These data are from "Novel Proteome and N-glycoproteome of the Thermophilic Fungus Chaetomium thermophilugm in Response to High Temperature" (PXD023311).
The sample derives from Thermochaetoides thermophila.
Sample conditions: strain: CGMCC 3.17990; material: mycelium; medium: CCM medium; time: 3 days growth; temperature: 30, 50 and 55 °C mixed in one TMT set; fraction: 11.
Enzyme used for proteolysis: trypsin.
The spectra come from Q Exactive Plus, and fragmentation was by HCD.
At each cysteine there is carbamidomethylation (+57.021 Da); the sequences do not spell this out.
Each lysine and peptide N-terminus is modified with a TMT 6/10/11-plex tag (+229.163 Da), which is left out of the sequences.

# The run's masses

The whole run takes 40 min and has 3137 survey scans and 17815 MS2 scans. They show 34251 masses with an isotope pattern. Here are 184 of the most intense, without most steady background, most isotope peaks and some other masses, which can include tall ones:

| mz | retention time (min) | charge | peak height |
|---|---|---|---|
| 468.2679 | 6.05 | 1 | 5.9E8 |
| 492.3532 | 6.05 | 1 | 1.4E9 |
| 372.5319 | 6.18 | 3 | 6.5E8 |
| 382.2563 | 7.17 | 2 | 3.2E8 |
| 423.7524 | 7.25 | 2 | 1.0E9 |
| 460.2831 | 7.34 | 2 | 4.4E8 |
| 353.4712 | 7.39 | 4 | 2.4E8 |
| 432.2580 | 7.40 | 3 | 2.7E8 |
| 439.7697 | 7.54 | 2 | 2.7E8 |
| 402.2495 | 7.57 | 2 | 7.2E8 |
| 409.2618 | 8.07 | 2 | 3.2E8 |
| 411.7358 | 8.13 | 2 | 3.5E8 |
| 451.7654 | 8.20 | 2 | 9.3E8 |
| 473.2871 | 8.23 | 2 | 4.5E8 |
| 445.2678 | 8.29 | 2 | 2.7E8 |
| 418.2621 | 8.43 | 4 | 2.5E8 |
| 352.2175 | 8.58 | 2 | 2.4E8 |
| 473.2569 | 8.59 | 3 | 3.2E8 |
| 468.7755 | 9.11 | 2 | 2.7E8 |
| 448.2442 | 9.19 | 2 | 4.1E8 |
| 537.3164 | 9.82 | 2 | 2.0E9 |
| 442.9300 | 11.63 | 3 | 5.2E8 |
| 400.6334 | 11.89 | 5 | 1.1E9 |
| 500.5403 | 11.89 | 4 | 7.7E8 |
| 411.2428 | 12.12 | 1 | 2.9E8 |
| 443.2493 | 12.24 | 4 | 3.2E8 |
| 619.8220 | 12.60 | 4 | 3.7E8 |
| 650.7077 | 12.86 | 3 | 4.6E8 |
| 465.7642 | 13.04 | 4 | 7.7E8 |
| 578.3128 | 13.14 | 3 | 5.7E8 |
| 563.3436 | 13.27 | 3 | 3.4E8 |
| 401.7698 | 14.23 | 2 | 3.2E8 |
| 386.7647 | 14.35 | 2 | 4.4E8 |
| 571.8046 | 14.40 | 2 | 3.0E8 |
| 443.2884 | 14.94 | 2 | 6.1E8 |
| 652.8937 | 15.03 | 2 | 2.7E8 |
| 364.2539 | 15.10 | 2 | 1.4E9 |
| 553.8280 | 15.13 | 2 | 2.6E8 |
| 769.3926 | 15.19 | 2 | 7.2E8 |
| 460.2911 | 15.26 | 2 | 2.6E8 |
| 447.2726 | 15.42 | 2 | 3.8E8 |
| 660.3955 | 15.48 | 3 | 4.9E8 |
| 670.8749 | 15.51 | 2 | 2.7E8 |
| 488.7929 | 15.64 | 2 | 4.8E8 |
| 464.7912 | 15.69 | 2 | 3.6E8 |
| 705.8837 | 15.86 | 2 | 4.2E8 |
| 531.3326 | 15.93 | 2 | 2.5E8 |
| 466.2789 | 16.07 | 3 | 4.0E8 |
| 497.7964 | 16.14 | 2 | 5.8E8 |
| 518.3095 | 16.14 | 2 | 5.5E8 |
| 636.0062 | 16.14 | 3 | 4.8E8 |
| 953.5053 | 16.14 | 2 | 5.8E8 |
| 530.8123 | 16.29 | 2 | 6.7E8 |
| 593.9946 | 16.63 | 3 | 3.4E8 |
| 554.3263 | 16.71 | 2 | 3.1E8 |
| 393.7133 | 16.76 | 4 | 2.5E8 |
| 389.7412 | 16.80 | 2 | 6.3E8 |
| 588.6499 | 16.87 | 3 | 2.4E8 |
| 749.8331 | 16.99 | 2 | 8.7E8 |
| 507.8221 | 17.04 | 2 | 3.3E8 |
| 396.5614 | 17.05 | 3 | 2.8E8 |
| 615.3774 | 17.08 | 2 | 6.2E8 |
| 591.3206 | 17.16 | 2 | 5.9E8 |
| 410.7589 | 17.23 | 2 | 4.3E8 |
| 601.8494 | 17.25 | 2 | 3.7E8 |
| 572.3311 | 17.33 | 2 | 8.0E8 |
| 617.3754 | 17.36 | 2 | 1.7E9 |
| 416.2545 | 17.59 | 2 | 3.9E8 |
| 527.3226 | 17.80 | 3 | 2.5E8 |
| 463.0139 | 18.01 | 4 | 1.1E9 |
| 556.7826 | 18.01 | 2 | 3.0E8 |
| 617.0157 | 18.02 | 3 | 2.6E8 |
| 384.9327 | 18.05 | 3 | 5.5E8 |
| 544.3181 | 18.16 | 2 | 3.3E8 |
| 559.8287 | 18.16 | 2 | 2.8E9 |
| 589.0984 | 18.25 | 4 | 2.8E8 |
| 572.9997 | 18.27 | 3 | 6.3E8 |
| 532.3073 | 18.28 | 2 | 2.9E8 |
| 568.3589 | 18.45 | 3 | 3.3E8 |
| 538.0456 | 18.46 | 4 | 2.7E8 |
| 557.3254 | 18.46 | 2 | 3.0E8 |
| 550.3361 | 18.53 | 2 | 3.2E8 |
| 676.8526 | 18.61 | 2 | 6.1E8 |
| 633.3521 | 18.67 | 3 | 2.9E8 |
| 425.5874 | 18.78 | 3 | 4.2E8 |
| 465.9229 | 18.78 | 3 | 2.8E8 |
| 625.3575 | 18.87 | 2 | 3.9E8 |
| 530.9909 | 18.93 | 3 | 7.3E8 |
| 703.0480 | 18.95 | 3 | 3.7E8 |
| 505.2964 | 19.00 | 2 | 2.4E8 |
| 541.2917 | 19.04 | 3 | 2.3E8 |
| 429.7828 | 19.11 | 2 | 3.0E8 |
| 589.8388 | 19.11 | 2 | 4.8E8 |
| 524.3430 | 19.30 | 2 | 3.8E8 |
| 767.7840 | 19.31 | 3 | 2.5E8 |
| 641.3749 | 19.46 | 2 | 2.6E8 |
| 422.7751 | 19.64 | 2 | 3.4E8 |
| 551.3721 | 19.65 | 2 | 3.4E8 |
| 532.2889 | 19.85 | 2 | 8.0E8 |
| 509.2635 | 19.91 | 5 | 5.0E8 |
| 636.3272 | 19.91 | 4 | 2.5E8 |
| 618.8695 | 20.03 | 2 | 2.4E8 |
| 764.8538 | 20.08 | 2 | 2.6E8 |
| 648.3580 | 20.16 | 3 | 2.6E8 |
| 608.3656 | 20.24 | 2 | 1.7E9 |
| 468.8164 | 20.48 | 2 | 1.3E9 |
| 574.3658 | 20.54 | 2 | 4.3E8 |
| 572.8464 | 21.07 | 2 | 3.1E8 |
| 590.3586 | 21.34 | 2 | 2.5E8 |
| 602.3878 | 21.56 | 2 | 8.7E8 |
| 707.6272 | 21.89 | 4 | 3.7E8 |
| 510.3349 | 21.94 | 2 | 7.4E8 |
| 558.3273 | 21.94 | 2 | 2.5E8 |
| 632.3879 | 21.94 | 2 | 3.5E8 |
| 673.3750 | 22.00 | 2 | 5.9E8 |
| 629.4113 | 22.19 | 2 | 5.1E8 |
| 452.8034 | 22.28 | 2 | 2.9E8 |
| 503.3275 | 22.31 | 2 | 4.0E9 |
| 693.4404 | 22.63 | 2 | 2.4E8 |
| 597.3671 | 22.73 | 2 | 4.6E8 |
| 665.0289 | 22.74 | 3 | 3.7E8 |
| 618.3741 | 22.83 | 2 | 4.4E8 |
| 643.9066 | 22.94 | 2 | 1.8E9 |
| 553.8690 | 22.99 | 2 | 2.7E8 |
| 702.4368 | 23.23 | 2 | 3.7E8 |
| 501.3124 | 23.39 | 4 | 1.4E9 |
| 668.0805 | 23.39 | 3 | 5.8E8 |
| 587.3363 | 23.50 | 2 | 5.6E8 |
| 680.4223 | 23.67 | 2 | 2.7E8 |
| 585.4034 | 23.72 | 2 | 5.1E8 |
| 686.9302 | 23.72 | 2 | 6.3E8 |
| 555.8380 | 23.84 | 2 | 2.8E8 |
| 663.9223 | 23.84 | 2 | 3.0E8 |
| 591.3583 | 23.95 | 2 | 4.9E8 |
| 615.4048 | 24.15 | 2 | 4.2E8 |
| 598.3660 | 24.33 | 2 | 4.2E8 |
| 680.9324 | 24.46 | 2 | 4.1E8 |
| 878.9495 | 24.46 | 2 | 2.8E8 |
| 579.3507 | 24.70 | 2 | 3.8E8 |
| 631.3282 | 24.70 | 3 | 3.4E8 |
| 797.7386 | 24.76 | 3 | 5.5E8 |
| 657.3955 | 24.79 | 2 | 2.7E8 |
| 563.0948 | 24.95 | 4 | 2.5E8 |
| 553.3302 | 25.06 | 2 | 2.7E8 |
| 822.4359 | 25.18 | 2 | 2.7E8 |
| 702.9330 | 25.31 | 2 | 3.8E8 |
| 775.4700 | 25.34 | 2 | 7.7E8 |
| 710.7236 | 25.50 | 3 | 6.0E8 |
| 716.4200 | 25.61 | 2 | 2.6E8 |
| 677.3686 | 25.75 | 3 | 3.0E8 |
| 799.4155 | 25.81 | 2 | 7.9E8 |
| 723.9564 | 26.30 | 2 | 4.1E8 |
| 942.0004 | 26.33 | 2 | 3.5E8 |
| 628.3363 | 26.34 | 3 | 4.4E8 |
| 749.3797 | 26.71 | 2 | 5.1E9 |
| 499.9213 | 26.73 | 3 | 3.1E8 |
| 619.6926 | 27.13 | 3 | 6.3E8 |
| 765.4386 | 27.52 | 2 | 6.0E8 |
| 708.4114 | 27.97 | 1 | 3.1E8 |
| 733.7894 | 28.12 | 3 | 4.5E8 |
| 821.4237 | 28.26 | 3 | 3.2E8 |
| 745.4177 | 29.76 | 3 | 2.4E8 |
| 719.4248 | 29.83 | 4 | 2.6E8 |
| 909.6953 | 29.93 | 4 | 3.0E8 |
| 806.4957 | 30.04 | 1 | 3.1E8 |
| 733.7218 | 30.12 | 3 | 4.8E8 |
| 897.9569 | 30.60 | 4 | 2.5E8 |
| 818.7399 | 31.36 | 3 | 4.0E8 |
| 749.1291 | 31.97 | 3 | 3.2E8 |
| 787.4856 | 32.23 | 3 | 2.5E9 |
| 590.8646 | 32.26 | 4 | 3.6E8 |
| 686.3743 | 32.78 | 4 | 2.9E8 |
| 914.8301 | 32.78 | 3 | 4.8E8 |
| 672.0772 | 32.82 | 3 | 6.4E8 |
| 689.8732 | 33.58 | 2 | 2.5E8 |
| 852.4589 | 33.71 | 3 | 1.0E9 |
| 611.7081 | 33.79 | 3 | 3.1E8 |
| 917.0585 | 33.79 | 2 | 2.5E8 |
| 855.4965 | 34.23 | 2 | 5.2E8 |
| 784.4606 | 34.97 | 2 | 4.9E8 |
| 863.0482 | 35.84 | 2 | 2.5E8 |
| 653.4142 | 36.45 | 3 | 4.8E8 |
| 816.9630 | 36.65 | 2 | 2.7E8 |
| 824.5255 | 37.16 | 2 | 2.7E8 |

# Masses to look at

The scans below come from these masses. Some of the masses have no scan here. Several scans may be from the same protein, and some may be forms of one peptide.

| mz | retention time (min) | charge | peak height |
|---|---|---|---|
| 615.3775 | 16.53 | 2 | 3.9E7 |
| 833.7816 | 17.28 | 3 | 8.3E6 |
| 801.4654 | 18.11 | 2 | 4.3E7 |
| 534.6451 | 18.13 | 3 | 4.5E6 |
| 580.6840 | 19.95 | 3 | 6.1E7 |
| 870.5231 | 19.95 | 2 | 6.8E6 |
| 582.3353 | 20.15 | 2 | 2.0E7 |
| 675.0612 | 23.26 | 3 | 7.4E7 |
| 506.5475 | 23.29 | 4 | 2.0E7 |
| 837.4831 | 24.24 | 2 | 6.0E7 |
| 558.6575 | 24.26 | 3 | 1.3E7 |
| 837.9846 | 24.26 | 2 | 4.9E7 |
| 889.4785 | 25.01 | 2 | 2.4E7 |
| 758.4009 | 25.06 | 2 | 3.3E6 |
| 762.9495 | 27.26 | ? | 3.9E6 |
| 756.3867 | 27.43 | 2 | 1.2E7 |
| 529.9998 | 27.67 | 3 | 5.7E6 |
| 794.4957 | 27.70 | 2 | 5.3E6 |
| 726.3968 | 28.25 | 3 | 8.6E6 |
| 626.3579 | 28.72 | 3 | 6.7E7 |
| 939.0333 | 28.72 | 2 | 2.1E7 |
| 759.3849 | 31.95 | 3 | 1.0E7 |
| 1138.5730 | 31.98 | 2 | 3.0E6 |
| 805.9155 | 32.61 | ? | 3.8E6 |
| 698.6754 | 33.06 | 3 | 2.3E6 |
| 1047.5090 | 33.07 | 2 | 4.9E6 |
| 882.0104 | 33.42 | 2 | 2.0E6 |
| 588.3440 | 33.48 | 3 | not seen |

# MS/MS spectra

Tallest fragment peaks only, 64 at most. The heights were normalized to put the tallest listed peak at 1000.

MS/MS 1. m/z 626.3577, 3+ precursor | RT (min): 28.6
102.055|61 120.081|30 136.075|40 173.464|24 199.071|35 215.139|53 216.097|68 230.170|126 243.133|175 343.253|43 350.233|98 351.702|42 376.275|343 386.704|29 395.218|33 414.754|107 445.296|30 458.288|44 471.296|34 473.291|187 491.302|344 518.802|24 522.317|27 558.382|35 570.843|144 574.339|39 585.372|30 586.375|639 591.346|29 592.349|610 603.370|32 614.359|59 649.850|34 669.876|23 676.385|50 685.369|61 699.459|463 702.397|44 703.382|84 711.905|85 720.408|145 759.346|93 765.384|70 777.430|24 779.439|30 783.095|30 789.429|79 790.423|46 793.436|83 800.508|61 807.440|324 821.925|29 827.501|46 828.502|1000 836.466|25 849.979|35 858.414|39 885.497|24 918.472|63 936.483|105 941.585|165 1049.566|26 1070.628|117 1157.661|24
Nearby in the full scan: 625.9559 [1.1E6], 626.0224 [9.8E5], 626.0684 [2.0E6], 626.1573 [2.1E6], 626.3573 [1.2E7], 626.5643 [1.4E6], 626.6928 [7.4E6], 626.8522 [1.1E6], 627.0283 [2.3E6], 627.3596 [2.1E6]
Top candidate: GSVILELESQTDK (almost certain)
From: Peptidase M1 leukotriene A4 hydrolase/aminopeptidase C-terminal domain-containing protein (CTHT_0062520, G0SE57, Chaetomium thermophilum)
Fragment annotation: immonium E 102.055, int LE-CO 215.139, int SQ 216.097, cleaved tag 230.170, int LE 243.133, y4-H2O(2+) 351.702, y1 376.275, y5-H2O(2+) 395.218, a3 445.296, b3 473.291, y2 491.302, a4 558.382, y3-H2O 574.339, b4 586.375, y3 592.349, b5 699.459, y4-H2O 702.397, y4-NH3 703.382, y4 720.408, y5-H2O 789.429, a6 800.508, y5 807.440, b6 828.502, y6-H2O 918.472, y6 936.483, b7 941.585, y7 1049.566, b8 1070.628, b9 1157.661

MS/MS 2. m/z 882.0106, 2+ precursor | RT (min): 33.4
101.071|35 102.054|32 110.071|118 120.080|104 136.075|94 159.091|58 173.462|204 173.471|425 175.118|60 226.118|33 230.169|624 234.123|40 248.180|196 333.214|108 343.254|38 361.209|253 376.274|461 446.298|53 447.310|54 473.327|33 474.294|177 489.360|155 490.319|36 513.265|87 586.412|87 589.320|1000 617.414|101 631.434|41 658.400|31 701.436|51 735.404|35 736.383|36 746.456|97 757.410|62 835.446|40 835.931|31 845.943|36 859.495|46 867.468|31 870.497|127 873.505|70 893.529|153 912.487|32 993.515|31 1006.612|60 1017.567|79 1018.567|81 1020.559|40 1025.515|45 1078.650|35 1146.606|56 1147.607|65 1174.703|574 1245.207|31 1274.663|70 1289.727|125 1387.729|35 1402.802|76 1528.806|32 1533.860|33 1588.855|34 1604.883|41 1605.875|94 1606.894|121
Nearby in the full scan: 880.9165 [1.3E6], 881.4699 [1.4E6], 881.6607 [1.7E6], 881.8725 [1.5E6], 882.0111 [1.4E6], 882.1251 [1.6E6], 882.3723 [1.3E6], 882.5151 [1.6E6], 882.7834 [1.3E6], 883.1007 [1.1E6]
Top candidate: MIDPALFEQLK (almost certain)
From: Putative sequence-specific DNA binding protein (CTHT_0052830, G0SDS6, Chaetomium thermophilum)
Fragment annotation: immonium Q 101.071, immonium E 102.054, immonium F 120.080, cleaved tag 230.169, a1 333.214, b1 361.209, y1 376.274, a2 446.298, b2 474.294, y2 489.360, b3 589.320, y3 617.414, y4 746.456, b5 757.410, b6 870.497, precursor-NH3(2+) 873.505, y5 893.529, y6 1006.612, b7 1017.567, b7 iso1 1018.567, b8 1146.606, b8 iso1 1147.607, y8 1174.703, b9 1274.663, y9 1289.727, b10 1387.729, y10 1402.802

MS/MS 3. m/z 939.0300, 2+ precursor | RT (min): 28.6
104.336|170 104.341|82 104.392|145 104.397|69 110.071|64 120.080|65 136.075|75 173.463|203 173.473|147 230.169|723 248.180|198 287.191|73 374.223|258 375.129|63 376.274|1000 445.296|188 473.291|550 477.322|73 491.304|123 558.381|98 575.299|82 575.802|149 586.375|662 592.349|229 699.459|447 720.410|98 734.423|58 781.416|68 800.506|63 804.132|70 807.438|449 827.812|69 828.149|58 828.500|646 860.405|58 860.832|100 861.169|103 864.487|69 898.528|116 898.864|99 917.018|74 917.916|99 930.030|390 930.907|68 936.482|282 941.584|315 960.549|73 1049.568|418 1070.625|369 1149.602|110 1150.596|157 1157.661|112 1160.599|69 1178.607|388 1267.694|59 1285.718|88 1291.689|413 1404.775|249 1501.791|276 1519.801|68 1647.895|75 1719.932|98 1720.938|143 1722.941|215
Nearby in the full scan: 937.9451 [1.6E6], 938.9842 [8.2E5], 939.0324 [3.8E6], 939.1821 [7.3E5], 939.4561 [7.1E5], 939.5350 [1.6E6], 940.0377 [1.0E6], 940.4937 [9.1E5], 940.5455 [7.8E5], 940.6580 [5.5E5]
The same neutral mass as scan 1, in a different charge state and at about the same time. Recurring here: scan 1's b9, y1, y2, y3, y4, y5, y6 and y7.
Top candidate: GSVILELESQTDK (almost certain)
From: Peptidase M1 leukotriene A4 hydrolase/aminopeptidase C-terminal domain-containing protein (CTHT_0062520, G0SE57, Chaetomium thermophilum)
Fragment annotation: cleaved tag 230.169, b1 287.191, b2 374.223, y1 376.274, a3 445.296, b3 473.291, y2 491.304, a4 558.381, b4 586.375, y3 592.349, b5 699.459, y4 720.410, a6 800.506, y5 807.438, b6 828.500, precursor-H2O(2+) 930.030, y6 936.482, b7 941.584, y7 1049.568, b8 1070.625, b9 1157.661, y8-H2O 1160.599, y8 1178.607, b10 1285.718, y9 1291.689, y10 1404.775, b12 1501.791

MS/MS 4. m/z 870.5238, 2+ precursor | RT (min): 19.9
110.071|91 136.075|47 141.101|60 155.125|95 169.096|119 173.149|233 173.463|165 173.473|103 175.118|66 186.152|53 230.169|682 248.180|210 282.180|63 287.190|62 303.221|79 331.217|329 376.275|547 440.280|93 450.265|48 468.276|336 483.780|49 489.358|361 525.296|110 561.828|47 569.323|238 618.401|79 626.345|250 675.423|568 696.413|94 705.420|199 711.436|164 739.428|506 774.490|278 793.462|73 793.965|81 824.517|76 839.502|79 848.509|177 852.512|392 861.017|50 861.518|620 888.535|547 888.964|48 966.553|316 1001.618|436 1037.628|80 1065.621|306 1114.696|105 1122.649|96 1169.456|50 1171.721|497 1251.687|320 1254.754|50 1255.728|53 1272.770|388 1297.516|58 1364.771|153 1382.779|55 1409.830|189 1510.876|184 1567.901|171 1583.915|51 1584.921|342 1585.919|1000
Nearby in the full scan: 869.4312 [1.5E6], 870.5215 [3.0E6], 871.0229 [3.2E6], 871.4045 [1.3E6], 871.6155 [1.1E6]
Top candidate: THTGLINVGEIK (almost certain)
From: catechol O-methyltransferase (CTHT_0037350, G0S7X6, Chaetomium thermophilum)
Fragment annotation: immonium H 110.071, cleaved tag 230.169, a1 303.221, b1 331.217, y1 376.275, a2 440.280, b2-H2O 450.265, b2 468.276, b7(2+) 483.780, y2 489.358, b9(2+) 561.828, b3 569.323, y3 618.401, b4 626.345, y4 675.423, y11-H2O(2+) 696.413, y11(2+) 705.420, a5 711.436, b5 739.428, y5 774.490, a6 824.517, b6 852.512, precursor-H2O(2+) 861.518, y6 888.535, b7 966.553, y7 1001.618, a8 1037.628, b8 1065.621, y8 1114.696, b9 1122.649, y9 1171.721, b10 1251.687, y10-H2O 1254.754, y10 1272.770, b11 1364.771, y11 1409.830

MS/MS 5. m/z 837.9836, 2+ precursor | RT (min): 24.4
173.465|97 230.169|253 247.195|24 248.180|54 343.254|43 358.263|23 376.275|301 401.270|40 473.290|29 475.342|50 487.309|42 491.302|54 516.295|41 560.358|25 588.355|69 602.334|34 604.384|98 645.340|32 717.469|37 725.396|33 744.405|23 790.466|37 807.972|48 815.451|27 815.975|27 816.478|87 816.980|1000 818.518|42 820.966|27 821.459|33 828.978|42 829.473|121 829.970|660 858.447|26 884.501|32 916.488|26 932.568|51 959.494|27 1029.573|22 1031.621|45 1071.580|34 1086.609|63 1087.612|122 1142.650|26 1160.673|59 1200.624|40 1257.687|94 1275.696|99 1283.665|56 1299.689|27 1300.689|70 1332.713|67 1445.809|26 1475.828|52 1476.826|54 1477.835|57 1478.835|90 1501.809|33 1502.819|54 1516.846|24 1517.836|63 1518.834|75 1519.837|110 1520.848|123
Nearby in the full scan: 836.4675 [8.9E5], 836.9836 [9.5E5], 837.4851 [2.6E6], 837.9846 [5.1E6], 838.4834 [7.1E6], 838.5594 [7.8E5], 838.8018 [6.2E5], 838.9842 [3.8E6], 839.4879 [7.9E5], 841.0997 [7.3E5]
Top candidate: LGSTPAQWEVK isolated at M+1 (almost certain)
From: Peptidase M1 leukotriene A4 hydrolase/aminopeptidase C-terminal domain-containing protein (CTHT_0062520, G0SE57, Chaetomium thermophilum)
Fragment annotation: cleaved tag 230.169, b1 343.254, y1-H2O 358.263, y1 376.275, y2 475.342, b3 487.309, a4 560.358, b4 588.355, y3 604.384, y4 790.466, precursor-NH3(2+) 828.978, precursor-NH3(2+) iso1 829.473, b7 884.501, y7 1086.609, y7 iso1 1087.612

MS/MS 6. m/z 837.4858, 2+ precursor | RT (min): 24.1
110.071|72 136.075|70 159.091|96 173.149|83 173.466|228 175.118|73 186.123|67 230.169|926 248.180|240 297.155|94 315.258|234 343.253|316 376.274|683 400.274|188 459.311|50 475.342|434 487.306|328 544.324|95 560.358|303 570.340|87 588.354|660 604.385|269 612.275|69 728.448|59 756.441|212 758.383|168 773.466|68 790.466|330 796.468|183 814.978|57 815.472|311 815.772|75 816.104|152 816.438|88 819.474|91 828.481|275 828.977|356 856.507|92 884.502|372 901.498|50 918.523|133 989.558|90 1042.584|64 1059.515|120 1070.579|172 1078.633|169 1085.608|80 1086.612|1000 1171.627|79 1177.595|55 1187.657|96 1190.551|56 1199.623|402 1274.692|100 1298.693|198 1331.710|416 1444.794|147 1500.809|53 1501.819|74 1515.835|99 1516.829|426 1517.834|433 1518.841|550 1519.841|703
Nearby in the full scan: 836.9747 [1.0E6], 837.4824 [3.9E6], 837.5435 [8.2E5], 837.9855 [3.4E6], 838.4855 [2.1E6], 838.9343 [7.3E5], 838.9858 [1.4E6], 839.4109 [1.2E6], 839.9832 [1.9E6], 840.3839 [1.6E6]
Top candidate: LGSTPAQWEVK (almost certain)
From: Peptidase M1 leukotriene A4 hydrolase/aminopeptidase C-terminal domain-containing protein (CTHT_0062520, G0SE57, Chaetomium thermophilum)
Fragment annotation: immonium W 159.091, cleaved tag 230.169, int PAQ 297.155, a1 315.258, b1 343.253, y1 376.274, b2 400.274, a3 459.311, y2 475.342, b3 487.306, a4 560.358, b4-H2O 570.340, b4 588.354, y3 604.385, int PAQWE 612.275, a6 728.448, b6 756.441, y4 790.466, precursor-H2O(2+) 828.481, precursor-H2O(2+) iso1 828.977, a7 856.507, b7 884.502, y5-NH3 901.498, y5 918.523, y6 989.558, a8 1042.584, b8 1070.579, y7 1086.612, a9 1171.627, y8 1187.657, b9 1199.623, y9 1274.692, b10 1298.693, y10 1331.710

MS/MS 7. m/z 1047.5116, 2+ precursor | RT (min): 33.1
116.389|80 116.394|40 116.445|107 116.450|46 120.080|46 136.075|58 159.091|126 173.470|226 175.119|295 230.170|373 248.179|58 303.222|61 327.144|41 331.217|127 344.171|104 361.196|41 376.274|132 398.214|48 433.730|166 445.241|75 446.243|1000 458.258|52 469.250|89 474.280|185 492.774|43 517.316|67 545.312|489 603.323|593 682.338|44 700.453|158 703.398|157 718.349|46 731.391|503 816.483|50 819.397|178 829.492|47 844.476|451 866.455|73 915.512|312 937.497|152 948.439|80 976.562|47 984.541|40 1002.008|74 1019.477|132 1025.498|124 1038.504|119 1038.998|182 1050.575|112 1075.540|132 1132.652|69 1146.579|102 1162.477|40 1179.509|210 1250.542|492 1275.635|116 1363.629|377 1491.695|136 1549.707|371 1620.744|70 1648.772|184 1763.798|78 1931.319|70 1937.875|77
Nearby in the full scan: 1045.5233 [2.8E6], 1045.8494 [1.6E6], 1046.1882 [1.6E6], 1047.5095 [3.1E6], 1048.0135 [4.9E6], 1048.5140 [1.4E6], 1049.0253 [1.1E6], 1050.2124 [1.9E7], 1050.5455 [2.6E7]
Top candidate: TDVWLACAETDELWR (almost certain)
From: Glucosidase 2 subunit beta (CTHT_0046400, G0S9M2, Chaetomium thermophilum)
Fragment annotation: immonium W 159.091, y1 175.119, cleaved tag 230.170, a1 303.222, b1 331.217, y2-NH3 344.171, y2 361.196, b2 446.243, y3 474.280, a3 517.316, b3 545.312, y4 603.323, a4 703.398, y5 718.349, b4 731.391, a5 816.483, y6 819.397, b5 844.476, b6 915.512, y7 948.439, y8 1019.477, precursor-H2O(2+) 1038.504, precursor-NH3(2+) 1038.998, b7 1075.540, b8 1146.579, y9-NH3 1162.477, y9 1179.509, y10 1250.542, y11 1363.629, b11 1491.695, y12 1549.707, b12 1620.744, y13 1648.772, y14 1763.798

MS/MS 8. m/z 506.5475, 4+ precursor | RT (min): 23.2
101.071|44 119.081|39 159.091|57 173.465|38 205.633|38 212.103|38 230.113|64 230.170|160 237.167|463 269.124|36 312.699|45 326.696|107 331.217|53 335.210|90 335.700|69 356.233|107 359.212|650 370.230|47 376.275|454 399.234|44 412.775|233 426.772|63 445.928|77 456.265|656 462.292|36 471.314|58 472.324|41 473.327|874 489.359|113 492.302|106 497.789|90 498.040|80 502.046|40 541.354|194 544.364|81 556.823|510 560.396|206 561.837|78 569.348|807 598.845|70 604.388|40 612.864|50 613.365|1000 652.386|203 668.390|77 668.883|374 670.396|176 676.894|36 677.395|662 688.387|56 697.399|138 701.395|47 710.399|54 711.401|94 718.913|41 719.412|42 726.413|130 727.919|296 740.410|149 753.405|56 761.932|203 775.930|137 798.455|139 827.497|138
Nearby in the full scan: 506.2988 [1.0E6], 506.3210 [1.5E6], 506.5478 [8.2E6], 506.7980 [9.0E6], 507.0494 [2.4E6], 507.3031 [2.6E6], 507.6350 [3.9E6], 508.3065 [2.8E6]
Top candidate: EPLTQIERPWAPK (almost certain)
From: NADH dehydrogenase [ubiquinone] 1 alpha subcomplex subunit (CTHT_0027690, G0S775, Chaetomium thermophilum)
Fragment annotation: immonium Q 101.071, immonium W 159.091, int TQ-H2O 212.103, int TQ 230.113, cleaved tag 230.170, y2(2+) 237.167, a1 331.217, b1 359.212, y1 376.275, int IER 399.234, b2 456.265, y2 473.327, y6(2+) 492.302, precursor-H2O(4+) 502.046, a3 541.354, y3 544.364, y7(2+) 556.823, b3 569.348, b8(2+) 598.845, y8(2+) 613.365, b4-H2O 652.386, y9-H2O(2+) 668.390, y9-NH3(2+) 668.883, b4 670.396, y9(2+) 677.395, y10-H2O(2+) 718.913, y10-H2O(2+) iso1 719.412, y10(2+) 727.919, b10(2+) 740.410, b11(2+) 775.930, b5 798.455, y5 827.497

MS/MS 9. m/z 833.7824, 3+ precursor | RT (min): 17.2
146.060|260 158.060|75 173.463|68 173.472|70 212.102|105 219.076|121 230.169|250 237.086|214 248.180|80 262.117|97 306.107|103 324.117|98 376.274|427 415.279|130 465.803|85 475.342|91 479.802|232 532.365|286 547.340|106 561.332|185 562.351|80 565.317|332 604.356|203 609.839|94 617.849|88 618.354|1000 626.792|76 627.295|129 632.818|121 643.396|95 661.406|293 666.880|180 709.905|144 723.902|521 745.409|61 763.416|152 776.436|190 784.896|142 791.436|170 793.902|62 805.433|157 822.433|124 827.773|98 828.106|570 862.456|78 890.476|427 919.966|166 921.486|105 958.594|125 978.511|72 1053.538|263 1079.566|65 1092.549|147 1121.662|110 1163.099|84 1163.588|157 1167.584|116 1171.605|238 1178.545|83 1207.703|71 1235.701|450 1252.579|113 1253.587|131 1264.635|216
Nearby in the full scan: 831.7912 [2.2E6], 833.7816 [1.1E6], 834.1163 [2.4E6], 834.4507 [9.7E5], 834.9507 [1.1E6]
Top candidate: LKEEYNPNYNDEGVK (almost certain)
From: Glucosidase 2 subunit beta (CTHT_0046400, G0S9M2, Chaetomium thermophilum)
Fragment annotation: int NP 212.102, cleaved tag 230.169, y1 376.274, b3(2+) 415.279, y2 475.342, b4(2+) 479.802, y3 532.365, b5(2+) 561.332, b6-NH3(2+) 609.839, b6(2+) 618.354, y9(2+) 632.818, y4-H2O 643.396, y4 661.406, b7(2+) 666.880, b8(2+) 723.902, y5 776.436, b9(2+) 805.433, precursor-H2O(3+) 827.773, precursor-NH3(3+) 828.106, b10(2+) 862.456, y6 890.476, b11(2+) 919.966, b4 958.594, y7 1053.538, b5 1121.662, y8 1167.584, a6 1207.703, b6 1235.701, y9 1264.635

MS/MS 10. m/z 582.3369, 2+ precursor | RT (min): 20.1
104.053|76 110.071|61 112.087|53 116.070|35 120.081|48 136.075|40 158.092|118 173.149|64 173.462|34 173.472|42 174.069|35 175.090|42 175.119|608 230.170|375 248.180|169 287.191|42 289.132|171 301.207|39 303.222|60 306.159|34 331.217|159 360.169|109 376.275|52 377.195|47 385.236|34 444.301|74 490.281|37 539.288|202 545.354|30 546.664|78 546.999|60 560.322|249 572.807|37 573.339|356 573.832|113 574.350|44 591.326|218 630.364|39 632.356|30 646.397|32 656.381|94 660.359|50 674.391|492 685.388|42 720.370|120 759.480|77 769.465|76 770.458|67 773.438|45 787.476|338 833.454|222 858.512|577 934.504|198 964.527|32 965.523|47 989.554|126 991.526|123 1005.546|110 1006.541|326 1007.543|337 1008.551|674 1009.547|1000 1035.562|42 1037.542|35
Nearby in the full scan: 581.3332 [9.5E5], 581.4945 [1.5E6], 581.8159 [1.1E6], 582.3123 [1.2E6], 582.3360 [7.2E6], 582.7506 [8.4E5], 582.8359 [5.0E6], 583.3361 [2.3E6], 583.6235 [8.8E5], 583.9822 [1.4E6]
Top candidate: TLETIAMR (almost certain)
From: Isopenicillin N synthase-like Fe(2+) 2OG dioxygenase domain-containing protein (CTHT_0021570, G0S3K4, Chaetomium thermophilum)
Fragment annotation: immonium M 104.053, immonium R-NH3 112.087, y1-NH3 158.092, y1 175.119, cleaved tag 230.170, y2-NH3 289.132, a1 303.222, y2 306.159, b1 331.217, y3-NH3 360.169, y3 377.195, b2 444.301, y4 490.281, a3 545.354, b3 573.339, y5 591.326, a4 646.397, b4-H2O 656.381, b4 674.391, y6 720.370, a5 759.480, b5-H2O 769.465, b5 787.476, y7 833.454, b6 858.512, b7 989.554

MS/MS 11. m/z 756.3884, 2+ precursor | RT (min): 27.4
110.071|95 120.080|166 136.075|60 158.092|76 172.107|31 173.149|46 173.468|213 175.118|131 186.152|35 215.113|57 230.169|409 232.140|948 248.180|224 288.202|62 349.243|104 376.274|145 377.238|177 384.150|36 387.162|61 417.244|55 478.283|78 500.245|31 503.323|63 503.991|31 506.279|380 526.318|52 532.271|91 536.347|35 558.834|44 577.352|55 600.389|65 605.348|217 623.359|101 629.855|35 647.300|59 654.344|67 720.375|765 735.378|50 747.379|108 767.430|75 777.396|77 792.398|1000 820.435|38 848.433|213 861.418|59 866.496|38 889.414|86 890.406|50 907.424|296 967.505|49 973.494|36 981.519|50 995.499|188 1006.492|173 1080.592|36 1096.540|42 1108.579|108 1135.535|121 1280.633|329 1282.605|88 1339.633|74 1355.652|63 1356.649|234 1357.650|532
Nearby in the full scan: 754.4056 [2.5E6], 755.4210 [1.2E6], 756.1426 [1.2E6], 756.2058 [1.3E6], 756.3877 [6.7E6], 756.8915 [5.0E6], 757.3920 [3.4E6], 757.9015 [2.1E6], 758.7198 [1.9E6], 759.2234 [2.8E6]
Top candidate: FEVN[Deamidated]GAFLGDGR (almost certain)
From: catechol O-methyltransferase (CTHT_0037350, G0S7X6, Chaetomium thermophilum)
Fragment annotation: immonium F 120.080, y1-NH3 158.092, y1 175.118, y2-NH3 215.113, cleaved tag 230.169, y2 232.140, a1 349.243, b1 377.238, y4-NH3 387.162, a2 478.283, y5-NH3 500.245, b2 506.279, a3 577.352, b3 605.348, b4 720.375, y7 735.378, precursor-H2O(2+) 747.379, b5 777.396, y8 792.398, a6 820.435, b6 848.433, y9-H2O 889.414, y9-NH3 890.406, y9 907.424, a7 967.505, b7 995.499, y10 1006.492, a8 1080.592, b8 1108.579, y11 1135.535, b10 1280.633

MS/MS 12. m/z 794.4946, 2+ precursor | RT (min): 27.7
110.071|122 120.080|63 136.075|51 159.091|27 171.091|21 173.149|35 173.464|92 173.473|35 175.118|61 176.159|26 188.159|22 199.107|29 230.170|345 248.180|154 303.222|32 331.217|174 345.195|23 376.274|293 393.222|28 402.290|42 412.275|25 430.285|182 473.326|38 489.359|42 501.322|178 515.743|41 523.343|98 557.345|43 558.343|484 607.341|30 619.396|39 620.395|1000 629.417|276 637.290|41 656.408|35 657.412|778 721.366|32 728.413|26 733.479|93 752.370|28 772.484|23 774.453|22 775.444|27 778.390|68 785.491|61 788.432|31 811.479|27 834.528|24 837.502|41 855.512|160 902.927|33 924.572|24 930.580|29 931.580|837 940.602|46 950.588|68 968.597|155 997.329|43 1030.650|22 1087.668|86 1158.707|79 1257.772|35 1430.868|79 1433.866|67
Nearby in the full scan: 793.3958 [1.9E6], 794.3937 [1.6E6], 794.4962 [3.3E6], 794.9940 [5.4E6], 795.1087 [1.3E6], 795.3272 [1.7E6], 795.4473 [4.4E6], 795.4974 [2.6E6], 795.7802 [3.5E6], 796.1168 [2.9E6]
Top candidate: TVAGVPTIPFK (almost certain)
From: NAD(P)-binding domain-containing protein (CTHT_0018810, G0S2X2, Chaetomium thermophilum)
Fragment annotation: immonium F 120.080, int PT 199.107, cleaved tag 230.170, a1 303.222, b1 331.217, y1 376.274, a2 402.290, b2-H2O 412.275, b2 430.285, a3 473.326, b3 501.322, y2 523.343, b4 558.343, y3 620.395, a5 629.417, b5 657.412, y4 733.479, precursor-H2O(2+) 785.491, y5 834.528, b7-H2O 837.502, b7 855.512, y6 931.580, a8 940.602, b8-H2O 950.588, b8 968.597, y7 1030.650, y8 1087.668, y9 1158.707, y10 1257.772

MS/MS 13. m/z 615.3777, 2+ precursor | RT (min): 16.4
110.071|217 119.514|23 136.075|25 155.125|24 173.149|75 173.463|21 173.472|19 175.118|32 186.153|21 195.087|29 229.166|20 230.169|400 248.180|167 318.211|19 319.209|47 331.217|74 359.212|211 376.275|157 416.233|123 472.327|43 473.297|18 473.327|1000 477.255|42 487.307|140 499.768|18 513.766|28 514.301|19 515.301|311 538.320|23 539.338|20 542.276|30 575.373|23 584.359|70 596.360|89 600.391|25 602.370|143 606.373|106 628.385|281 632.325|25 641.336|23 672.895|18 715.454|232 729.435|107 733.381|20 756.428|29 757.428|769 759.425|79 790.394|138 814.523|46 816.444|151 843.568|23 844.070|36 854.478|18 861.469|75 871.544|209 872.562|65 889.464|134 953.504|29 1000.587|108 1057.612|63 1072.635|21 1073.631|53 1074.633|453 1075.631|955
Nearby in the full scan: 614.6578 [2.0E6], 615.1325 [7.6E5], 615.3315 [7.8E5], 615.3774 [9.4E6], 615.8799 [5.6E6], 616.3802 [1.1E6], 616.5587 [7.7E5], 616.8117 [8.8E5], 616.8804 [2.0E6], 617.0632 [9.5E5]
Top candidate: EGVLEPK (almost certain)
From: catechol O-methyltransferase (CTHT_0037350, G0S7X6, Chaetomium thermophilum)
Fragment annotation: cleaved tag 230.169, a1 331.217, b1 359.212, y1 376.275, b2 416.233, y2 473.327, a3 487.307, b3 515.301, y3-H2O 584.359, a4 600.391, y3 602.370, precursor-H2O(2+) 606.373, b4 628.385, y4 715.454, a5 729.435, b5 757.428, y5 814.523, b6 854.478, y6 871.544

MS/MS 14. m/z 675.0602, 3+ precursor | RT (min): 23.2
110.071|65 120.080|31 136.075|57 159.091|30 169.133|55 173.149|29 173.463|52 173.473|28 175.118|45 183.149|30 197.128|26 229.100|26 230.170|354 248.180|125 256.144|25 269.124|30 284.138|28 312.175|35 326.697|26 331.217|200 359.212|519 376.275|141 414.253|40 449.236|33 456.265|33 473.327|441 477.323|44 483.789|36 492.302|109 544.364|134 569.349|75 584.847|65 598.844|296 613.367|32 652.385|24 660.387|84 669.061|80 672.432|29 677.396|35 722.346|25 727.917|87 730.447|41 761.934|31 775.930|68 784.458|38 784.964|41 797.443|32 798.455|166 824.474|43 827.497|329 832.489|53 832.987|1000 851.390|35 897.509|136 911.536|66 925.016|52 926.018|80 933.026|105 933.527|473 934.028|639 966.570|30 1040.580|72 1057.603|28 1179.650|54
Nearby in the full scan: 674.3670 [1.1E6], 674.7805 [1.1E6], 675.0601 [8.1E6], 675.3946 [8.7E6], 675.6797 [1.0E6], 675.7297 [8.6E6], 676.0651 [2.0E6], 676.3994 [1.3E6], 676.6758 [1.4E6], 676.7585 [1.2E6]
Same neutral mass as scan 8, in a different charge state and at about the same time. The peaks in common include scan 8's y1, y2, y3, y5, y6(2+), y8(2+), y9(2+) and y10(2+).
Top candidate: EPLTQIERPWAPK (almost certain)
From: NADH dehydrogenase [ubiquinone] 1 alpha subcomplex subunit (CTHT_0027690, G0S775, Chaetomium thermophilum)
Fragment annotation: immonium W 159.091, cleaved tag 230.170, int PW-CO 256.144, int PW 284.138, a1 331.217, b1 359.212, y1 376.275, y5(2+) 414.253, b2 456.265, y2 473.327, y6-NH3(2+) 483.789, y6(2+) 492.302, y3 544.364, b3 569.349, b8(2+) 598.844, y8(2+) 613.367, b4-H2O 652.385, precursor-H2O(3+) 669.061, y9(2+) 677.396, y10(2+) 727.917, y4 730.447, b11(2+) 775.930, y11(2+) 784.458, y11(2+) iso1 784.964, b5 798.455, y12-NH3(2+) 824.474, y5 827.497, y12(2+) 832.987, b6 911.536, y6-NH3 966.570, b7 1040.580, b8-NH3 1179.650

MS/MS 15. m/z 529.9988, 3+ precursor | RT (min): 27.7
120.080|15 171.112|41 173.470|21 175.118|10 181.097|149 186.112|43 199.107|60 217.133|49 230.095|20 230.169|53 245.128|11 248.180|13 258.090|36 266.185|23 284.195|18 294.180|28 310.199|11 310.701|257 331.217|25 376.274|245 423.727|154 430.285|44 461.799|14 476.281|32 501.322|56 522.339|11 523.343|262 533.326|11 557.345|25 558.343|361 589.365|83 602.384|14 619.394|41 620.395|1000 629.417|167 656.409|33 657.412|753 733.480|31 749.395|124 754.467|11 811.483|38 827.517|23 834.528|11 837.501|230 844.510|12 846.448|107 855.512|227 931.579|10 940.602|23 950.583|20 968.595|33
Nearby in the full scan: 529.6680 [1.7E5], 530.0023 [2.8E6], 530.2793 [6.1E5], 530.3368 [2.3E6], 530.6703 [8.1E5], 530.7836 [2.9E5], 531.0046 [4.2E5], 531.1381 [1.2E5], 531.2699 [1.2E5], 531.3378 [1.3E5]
The same neutral mass as scan 12, in a different charge state and at about the same time. Shared peaks include scan 12's b7, b8, y1, y2, y3, y4, y5 and y6.
Top candidate: TVAGVPTIPFK (almost certain)
From: NAD(P)-binding domain-containing protein (CTHT_0018810, G0S2X2, Chaetomium thermophilum)
Fragment annotation: immonium F 120.080, int VA 171.112, int PT-H2O 181.097, int PT 199.107, int PF-CO 217.133, cleaved tag 230.169, int PF 245.128, y3(2+) 310.701, b1 331.217, y1 376.274, b2 430.285, b3 501.322, y2 523.343, b4 558.343, y3-H2O 602.384, y3 620.395, a5 629.417, b5 657.412, y4 733.480, b6 754.467, a7 827.517, y5 834.528, b7-H2O 837.501, b7 855.512, y6 931.579, a8 940.602, b8-H2O 950.583, b8 968.595

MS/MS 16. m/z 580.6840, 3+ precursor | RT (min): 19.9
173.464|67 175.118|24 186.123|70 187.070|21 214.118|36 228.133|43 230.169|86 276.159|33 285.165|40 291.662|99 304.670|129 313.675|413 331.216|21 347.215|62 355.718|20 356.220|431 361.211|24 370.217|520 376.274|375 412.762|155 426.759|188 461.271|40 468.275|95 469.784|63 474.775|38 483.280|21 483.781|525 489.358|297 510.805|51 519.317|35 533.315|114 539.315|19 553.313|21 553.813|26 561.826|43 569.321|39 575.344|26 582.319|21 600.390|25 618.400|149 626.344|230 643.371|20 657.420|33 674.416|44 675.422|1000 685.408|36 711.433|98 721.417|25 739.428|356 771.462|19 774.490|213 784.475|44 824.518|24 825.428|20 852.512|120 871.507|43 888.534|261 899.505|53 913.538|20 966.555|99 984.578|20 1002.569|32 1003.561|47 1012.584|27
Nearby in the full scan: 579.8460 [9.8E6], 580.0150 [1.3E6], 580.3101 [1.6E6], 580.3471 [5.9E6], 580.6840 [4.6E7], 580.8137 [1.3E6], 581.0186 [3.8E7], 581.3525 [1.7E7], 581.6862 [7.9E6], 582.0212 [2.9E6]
Same neutral mass as scan 4, in a different charge state and at about the same time. Shared peaks include that scan's b7(2+), b9(2+), y1, y2, y3, y4, y5 and y6.
Top candidate: THTGLINVGEIK (almost certain)
From: catechol O-methyltransferase (CTHT_0037350, G0S7X6, Chaetomium thermophilum)
Fragment annotation: int NV-CO 186.123, int GE 187.070, int NV 214.118, int IN 228.133, cleaved tag 230.169, b3-H2O(2+) 276.159, b3(2+) 285.165, b4-H2O(2+) 304.670, b4(2+) 313.675, b1 331.216, b5-H2O(2+) 361.211, b5(2+) 370.217, y1 376.274, b6(2+) 426.759, b2 468.275, b7-H2O(2+) 474.775, b7(2+) 483.781, y2 489.358, b8(2+) 533.315, b9-NH3(2+) 553.313, b9-NH3(2+) iso1 553.813, b9(2+) 561.826, b3 569.321, y3-H2O 600.390, y3 618.400, b4 626.344, y4 675.422, a5 711.433, b5-H2O 721.417, b5 739.428, y5 774.490, a6 824.518, b6 852.512, y6-NH3 871.507, y6 888.534, b7 966.555

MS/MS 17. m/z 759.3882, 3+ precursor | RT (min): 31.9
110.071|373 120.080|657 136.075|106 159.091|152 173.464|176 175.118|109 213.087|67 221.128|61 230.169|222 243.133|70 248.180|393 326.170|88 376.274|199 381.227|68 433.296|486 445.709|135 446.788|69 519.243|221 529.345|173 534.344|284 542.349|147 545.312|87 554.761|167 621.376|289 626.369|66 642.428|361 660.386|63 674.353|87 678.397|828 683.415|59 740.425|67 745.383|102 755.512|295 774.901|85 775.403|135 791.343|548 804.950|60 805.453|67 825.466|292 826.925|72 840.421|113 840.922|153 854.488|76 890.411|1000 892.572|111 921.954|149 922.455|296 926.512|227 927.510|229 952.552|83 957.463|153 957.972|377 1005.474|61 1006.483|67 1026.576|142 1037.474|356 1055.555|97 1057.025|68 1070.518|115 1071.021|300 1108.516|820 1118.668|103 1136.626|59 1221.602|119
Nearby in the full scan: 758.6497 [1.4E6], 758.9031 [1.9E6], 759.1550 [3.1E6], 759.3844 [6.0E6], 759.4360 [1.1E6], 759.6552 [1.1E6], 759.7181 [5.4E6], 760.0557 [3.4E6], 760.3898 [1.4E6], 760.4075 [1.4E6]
Top candidate: MEEGDVFAIETFGSTGK (almost certain)
From: Methionine aminopeptidase 2 (CTHT_0063100, G0SEA9, Chaetomium thermophilum)
Fragment annotation: immonium F 120.080, cleaved tag 230.169, int IE 243.133, y1 376.274, y2 433.296, y3 534.344, y4 621.376, y5-H2O 660.386, y5 678.397, b5 791.343, y6 825.466, b6 890.411, y7 926.512, y7 iso1 927.510, b7 1037.474, y8 1055.555, b8 1108.516, b9 1221.602

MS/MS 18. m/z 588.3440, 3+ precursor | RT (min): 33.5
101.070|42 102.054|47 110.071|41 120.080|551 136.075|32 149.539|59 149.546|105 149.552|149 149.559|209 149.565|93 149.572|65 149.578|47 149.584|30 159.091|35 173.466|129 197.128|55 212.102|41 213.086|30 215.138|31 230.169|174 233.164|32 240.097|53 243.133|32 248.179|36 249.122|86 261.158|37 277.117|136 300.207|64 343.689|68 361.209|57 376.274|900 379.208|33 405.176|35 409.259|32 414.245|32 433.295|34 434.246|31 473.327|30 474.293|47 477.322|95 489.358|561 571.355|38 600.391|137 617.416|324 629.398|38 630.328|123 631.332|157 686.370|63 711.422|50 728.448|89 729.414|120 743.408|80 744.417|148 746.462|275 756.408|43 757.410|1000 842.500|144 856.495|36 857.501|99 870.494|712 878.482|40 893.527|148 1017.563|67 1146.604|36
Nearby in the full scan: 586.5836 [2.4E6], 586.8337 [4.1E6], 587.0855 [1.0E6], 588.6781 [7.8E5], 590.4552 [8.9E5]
Same neutral mass as scan 2, at another charge and at about the same time. The peaks in common include that scan's b6, b7, b8, y1, y2, y3, y4 and y5.
Top candidate: MIDPALFEQLK (almost certain)
From: Putative sequence-specific DNA binding protein (CTHT_0052830, G0SDS6, Chaetomium thermophilum)
Fragment annotation: immonium Q 101.070, immonium E 102.054, immonium F 120.080, int DP 213.086, cleaved tag 230.169, int LF-CO 233.164, int FE-CO 249.122, int LF 261.158, int FE 277.117, b1 361.209, y1 376.274, int FEQ 405.176, b2 474.293, y2 489.358, y3-NH3 600.391, y3 617.416, b4 686.370, y4-H2O 728.448, a5 729.414, y4 746.462, b5 757.410, a6 842.500, b6 870.494, y5 893.527, b7 1017.563, b8 1146.604

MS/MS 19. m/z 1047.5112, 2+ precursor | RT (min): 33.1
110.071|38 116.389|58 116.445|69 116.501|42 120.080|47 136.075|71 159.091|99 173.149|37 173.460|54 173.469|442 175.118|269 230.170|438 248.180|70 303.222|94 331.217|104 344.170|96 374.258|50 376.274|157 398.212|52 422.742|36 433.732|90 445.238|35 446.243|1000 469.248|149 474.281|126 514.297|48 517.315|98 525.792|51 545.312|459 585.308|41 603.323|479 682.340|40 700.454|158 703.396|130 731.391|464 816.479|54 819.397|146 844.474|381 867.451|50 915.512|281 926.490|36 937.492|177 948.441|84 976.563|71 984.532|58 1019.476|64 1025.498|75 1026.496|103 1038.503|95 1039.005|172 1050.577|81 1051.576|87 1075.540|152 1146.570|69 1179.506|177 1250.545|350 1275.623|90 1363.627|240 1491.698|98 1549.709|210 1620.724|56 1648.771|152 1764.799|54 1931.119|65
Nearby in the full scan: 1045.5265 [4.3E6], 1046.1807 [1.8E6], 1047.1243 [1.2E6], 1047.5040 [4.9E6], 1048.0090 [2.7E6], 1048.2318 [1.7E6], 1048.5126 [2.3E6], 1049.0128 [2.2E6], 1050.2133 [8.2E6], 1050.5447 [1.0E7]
The same precursor as scan 7 and at about the same time. Shared peaks include scan 7's y6, y7, y8, y9, y10, y11, y12 and y13.
Top candidate: TDVWLACAETDELWR (almost certain)
From: Glucosidase 2 subunit beta (CTHT_0046400, G0S9M2, Chaetomium thermophilum)
Fragment annotation: immonium W 159.091, y1 175.118, cleaved tag 230.170, a1 303.222, b1 331.217, y2-NH3 344.170, b2 446.243, y3 474.281, a3 517.315, b3 545.312, y4-H2O 585.308, y4 603.323, a4 703.396, b4 731.391, a5 816.479, y6 819.397, b5 844.474, b6 915.512, y7 948.441, y8 1019.476, precursor-H2O(2+) 1038.503, precursor-NH3(2+) 1039.005, b7 1075.540, b8 1146.570, y9 1179.506, y10 1250.545, b9 1275.623, y11 1363.627, b11 1491.698, y12 1549.709, b12 1620.724, y13 1648.771

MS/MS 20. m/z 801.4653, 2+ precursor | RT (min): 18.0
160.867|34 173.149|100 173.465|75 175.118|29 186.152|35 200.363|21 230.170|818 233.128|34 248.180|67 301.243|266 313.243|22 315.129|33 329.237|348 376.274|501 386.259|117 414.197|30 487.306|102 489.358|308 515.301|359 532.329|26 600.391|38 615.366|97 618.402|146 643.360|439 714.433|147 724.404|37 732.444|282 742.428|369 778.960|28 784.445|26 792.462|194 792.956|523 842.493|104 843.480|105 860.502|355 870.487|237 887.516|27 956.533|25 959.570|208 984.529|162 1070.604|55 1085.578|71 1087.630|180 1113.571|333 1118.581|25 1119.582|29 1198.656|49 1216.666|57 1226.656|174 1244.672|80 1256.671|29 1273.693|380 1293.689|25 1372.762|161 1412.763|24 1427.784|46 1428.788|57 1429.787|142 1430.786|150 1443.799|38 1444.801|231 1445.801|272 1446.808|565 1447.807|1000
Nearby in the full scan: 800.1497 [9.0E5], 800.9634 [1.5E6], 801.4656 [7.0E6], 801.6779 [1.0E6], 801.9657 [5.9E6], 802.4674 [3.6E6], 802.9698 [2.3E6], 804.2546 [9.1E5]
Top candidate: VGEQVQNELK (almost certain)
From: Isopenicillin N synthase-like Fe(2+) 2OG dioxygenase domain-containing protein (CTHT_0021570, G0S3K4, Chaetomium thermophilum)
Fragment annotation: cleaved tag 230.170, a1 301.243, int GEQ 315.129, b1 329.237, y1 376.274, b2 386.259, int GEQV 414.197, a3 487.306, y2 489.358, b3 515.301, y3-H2O 600.391, a4 615.366, y3 618.402, b4 643.360, y4-H2O 714.433, y4 732.444, b5 742.428, precursor-H2O(2+) 792.462, precursor-NH3(2+) 792.956, y5-H2O 842.493, y5-NH3 843.480, y5 860.502, b6 870.487, a7 956.533, y6 959.570, b7 984.529, y7-NH3 1070.604, a8 1085.578, y7 1087.630, b8 1113.571, y8-H2O 1198.656, y8 1216.666, b9 1226.656, y9-NH3 1256.671, y9 1273.693

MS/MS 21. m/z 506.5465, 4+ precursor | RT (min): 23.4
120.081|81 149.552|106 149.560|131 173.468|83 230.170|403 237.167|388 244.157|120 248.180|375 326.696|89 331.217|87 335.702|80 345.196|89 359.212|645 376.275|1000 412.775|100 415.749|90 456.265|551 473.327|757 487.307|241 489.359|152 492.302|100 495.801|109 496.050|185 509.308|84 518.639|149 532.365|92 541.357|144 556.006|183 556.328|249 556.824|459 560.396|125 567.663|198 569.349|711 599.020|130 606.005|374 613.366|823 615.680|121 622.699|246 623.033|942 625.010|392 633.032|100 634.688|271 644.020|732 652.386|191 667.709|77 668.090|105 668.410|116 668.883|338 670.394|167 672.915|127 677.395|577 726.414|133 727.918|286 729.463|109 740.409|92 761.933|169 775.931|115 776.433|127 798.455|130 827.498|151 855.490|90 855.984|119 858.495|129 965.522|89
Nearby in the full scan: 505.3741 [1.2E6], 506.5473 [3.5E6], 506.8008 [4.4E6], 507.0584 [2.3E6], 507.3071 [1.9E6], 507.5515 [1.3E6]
Same neutral mass as scan 14, in a different charge state and at about the same time. Recurring here: that scan's b11(2+), y1, y2, y5, y6(2+), y8(2+), y9(2+) and y10(2+).
Top candidate: EPLTQIERPWAPK (almost certain)
From: NADH dehydrogenase [ubiquinone] 1 alpha subcomplex subunit (CTHT_0027690, G0S775, Chaetomium thermophilum)
Fragment annotation: cleaved tag 230.170, y2(2+) 237.167, a1 331.217, b1 359.212, y1 376.275, b2 456.265, y2 473.327, y6(2+) 492.302, a3 541.357, y7(2+) 556.824, b3 569.349, y8(2+) 613.366, b4-H2O 652.386, y9-NH3(2+) 668.883, b4 670.394, y9(2+) 677.395, y10(2+) 727.918, b10(2+) 740.409, b11(2+) 775.931, b11(2+) iso1 776.433, b5 798.455, y5 827.498

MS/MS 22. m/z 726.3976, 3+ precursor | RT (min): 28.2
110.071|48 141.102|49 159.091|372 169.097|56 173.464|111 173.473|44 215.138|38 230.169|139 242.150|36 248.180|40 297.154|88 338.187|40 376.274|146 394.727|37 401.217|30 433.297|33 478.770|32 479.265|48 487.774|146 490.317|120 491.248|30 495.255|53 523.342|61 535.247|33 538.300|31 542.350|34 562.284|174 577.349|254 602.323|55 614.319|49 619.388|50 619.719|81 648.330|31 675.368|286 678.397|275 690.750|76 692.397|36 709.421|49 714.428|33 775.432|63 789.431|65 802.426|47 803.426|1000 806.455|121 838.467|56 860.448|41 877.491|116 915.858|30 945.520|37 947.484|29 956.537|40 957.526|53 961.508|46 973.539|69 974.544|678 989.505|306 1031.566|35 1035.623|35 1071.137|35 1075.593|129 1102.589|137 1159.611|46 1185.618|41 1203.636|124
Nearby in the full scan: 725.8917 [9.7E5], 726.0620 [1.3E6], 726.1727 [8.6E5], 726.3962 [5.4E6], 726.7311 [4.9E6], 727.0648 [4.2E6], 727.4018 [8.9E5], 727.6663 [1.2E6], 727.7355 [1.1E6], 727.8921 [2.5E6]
Top candidate: CTALQWLTPAQTSNK (almost certain)
From: Peptidase M1 leukotriene A4 hydrolase/aminopeptidase C-terminal domain-containing protein (CTHT_0062520, G0SE57, Chaetomium thermophilum)
Fragment annotation: int PA-CO 141.102, immonium W 159.091, int PA 169.097, int LT 215.138, cleaved tag 230.169, int LQ 242.150, int PAQ 297.154, y1 376.274, y5-H2O(2+) 394.727, int WLT 401.217, y7-H2O(2+) 478.770, y7-NH3(2+) 479.265, y7(2+) 487.774, y2 490.317, b2 491.248, y8(2+) 538.300, b3 562.284, y3 577.349, b4 675.368, y4 678.397, a5 775.432, y5-NH3 789.431, b5 803.426, y5 806.455, y6 877.491, y7-H2O 956.537, y7-NH3 957.526, a6 961.508, y7 974.544, b6 989.505, y8 1075.593, b7 1102.589, b8-H2O 1185.618, b8 1203.636

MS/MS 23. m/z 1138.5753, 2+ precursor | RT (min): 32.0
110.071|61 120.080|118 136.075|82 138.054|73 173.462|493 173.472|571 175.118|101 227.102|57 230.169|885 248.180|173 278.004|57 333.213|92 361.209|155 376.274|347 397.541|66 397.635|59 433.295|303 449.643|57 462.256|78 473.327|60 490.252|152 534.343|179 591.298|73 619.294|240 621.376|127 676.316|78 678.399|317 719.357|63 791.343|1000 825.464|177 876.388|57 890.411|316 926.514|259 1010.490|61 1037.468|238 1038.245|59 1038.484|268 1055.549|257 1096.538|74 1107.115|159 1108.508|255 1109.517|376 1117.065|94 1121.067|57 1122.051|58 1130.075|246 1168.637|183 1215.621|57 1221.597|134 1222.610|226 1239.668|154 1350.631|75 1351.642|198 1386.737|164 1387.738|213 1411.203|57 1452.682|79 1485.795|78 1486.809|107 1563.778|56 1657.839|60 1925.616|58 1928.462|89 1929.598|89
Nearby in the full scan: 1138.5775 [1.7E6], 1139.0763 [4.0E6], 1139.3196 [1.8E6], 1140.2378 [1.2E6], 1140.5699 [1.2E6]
The same neutral mass as scan 17, at another charge and at about the same time. Shared peaks include that scan's y1, y2, y3, y4, y5, y6, y7 and y8.
Top candidate: MEEGDVFAIETFGSTGK (almost certain)
From: Methionine aminopeptidase 2 (CTHT_0063100, G0SEA9, Chaetomium thermophilum)
Fragment annotation: immonium F 120.080, cleaved tag 230.169, a1 333.213, b1 361.209, y1 376.274, y2 433.295, a2 462.256, b2 490.252, y3 534.343, a3 591.298, b3 619.294, y4 621.376, b4 676.316, y5 678.399, b5 791.343, y6 825.464, b6 890.411, y7 926.514, b7 1037.468, y8 1055.549, b8 1108.508, precursor-NH3(2+) 1130.075, y9 1168.637, b9 1221.597, y10 1239.668, b10 1350.631, y11 1386.737, y11 iso1 1387.738, y12 1485.795, y12 iso1 1486.809, y14 1657.839

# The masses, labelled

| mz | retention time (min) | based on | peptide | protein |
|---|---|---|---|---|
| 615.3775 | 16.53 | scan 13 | EGVLEPK | catechol O-methyltransferase (G0S7X6) |
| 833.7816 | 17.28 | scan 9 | LKEEYNPNYNDEGVK | Glucosidase 2 subunit beta (G0S9M2) |
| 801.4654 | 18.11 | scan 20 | VGEQVQNELK | Isopenicillin N synthase-like Fe(2+) 2OG dioxygenase domain-containing protein (G0S3K4) |
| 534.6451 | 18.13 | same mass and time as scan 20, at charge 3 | VGEQVQNELK | Isopenicillin N synthase-like Fe(2+) 2OG dioxygenase domain-containing protein (G0S3K4) |
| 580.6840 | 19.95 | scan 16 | THTGLINVGEIK | catechol O-methyltransferase (G0S7X6) |
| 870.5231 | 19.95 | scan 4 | THTGLINVGEIK | catechol O-methyltransferase (G0S7X6) |
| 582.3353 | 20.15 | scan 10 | TLETIAMR | Isopenicillin N synthase-like Fe(2+) 2OG dioxygenase domain-containing protein (G0S3K4) |
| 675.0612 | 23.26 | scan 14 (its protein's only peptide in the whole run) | EPLTQIERPWAPK | NADH dehydrogenase [ubiquinone] 1 alpha subcomplex subunit (G0S775) (rests on one peptide) |
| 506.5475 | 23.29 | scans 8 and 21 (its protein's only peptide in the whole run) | EPLTQIERPWAPK | NADH dehydrogenase [ubiquinone] 1 alpha subcomplex subunit (G0S775) (rests on one peptide) |
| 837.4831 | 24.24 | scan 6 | LGSTPAQWEVK | Peptidase M1 leukotriene A4 hydrolase/aminopeptidase C-terminal domain-containing protein (G0SE57) |
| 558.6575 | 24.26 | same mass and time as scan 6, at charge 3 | LGSTPAQWEVK | Peptidase M1 leukotriene A4 hydrolase/aminopeptidase C-terminal domain-containing protein (G0SE57) |
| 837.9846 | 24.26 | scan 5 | LGSTPAQWEVK isolated at M+1 | Peptidase M1 leukotriene A4 hydrolase/aminopeptidase C-terminal domain-containing protein (G0SE57) |
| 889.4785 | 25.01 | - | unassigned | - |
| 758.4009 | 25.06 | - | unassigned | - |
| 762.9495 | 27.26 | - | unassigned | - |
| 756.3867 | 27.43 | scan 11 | FEVN[Deamidated]GAFLGDGR | catechol O-methyltransferase (G0S7X6) |
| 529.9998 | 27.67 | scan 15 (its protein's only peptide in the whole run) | TVAGVPTIPFK | NAD(P)-binding domain-containing protein (G0S2X2) (rests on one peptide) |
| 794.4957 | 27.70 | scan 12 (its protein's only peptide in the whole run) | TVAGVPTIPFK | NAD(P)-binding domain-containing protein (G0S2X2) (rests on one peptide) |
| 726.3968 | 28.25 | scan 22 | CTALQWLTPAQTSNK | Peptidase M1 leukotriene A4 hydrolase/aminopeptidase C-terminal domain-containing protein (G0SE57) |
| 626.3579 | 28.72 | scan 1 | GSVILELESQTDK | Peptidase M1 leukotriene A4 hydrolase/aminopeptidase C-terminal domain-containing protein (G0SE57) |
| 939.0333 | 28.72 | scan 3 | GSVILELESQTDK | Peptidase M1 leukotriene A4 hydrolase/aminopeptidase C-terminal domain-containing protein (G0SE57) |
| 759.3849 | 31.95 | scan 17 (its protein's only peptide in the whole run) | MEEGDVFAIETFGSTGK | Methionine aminopeptidase 2 (G0SEA9) (rests on one peptide) |
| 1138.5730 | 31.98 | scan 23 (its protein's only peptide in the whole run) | MEEGDVFAIETFGSTGK | Methionine aminopeptidase 2 (G0SEA9) (rests on one peptide) |
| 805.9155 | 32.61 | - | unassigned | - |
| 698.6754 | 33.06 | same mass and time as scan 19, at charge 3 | TDVWLACAETDELWR | Glucosidase 2 subunit beta (G0S9M2) |
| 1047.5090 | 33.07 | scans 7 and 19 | TDVWLACAETDELWR | Glucosidase 2 subunit beta (G0S9M2) |
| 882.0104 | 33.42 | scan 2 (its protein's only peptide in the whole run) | MIDPALFEQLK | Putative sequence-specific DNA binding protein (G0SDS6) (rests on one peptide) |
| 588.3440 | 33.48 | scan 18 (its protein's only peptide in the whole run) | MIDPALFEQLK | Putative sequence-specific DNA binding protein (G0SDS6) (rests on one peptide) |

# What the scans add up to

- Scans 1, 3, 5, 6 and 22: 3 peptides of Peptidase M1 leukotriene A4 hydrolase/aminopeptidase C-terminal domain-containing protein (CTHT_0062520, G0SE57, Chaetomium thermophilum). These scans cover residues 36-48, 67-77 and 113-127 of its 612 residues.
- Scans 4, 11, 13 and 16: 3 peptides of catechol O-methyltransferase (CTHT_0037350, G0S7X6, Chaetomium thermophilum). These scans cover residues 15-26, 60-71 and 156-162 of its 262 residues.
- Scans 7, 9 and 19: 2 peptides of Glucosidase 2 subunit beta (CTHT_0046400, G0S9M2, Chaetomium thermophilum). These scans cover residues 278-292 and 515-529 of its 562 residues.
- Scans 10 and 20: 2 peptides of Isopenicillin N synthase-like Fe(2+) 2OG dioxygenase domain-containing protein (CTHT_0021570, G0S3K4, Chaetomium thermophilum). These scans cover residues 297-304 and 365-374 of its 441 residues.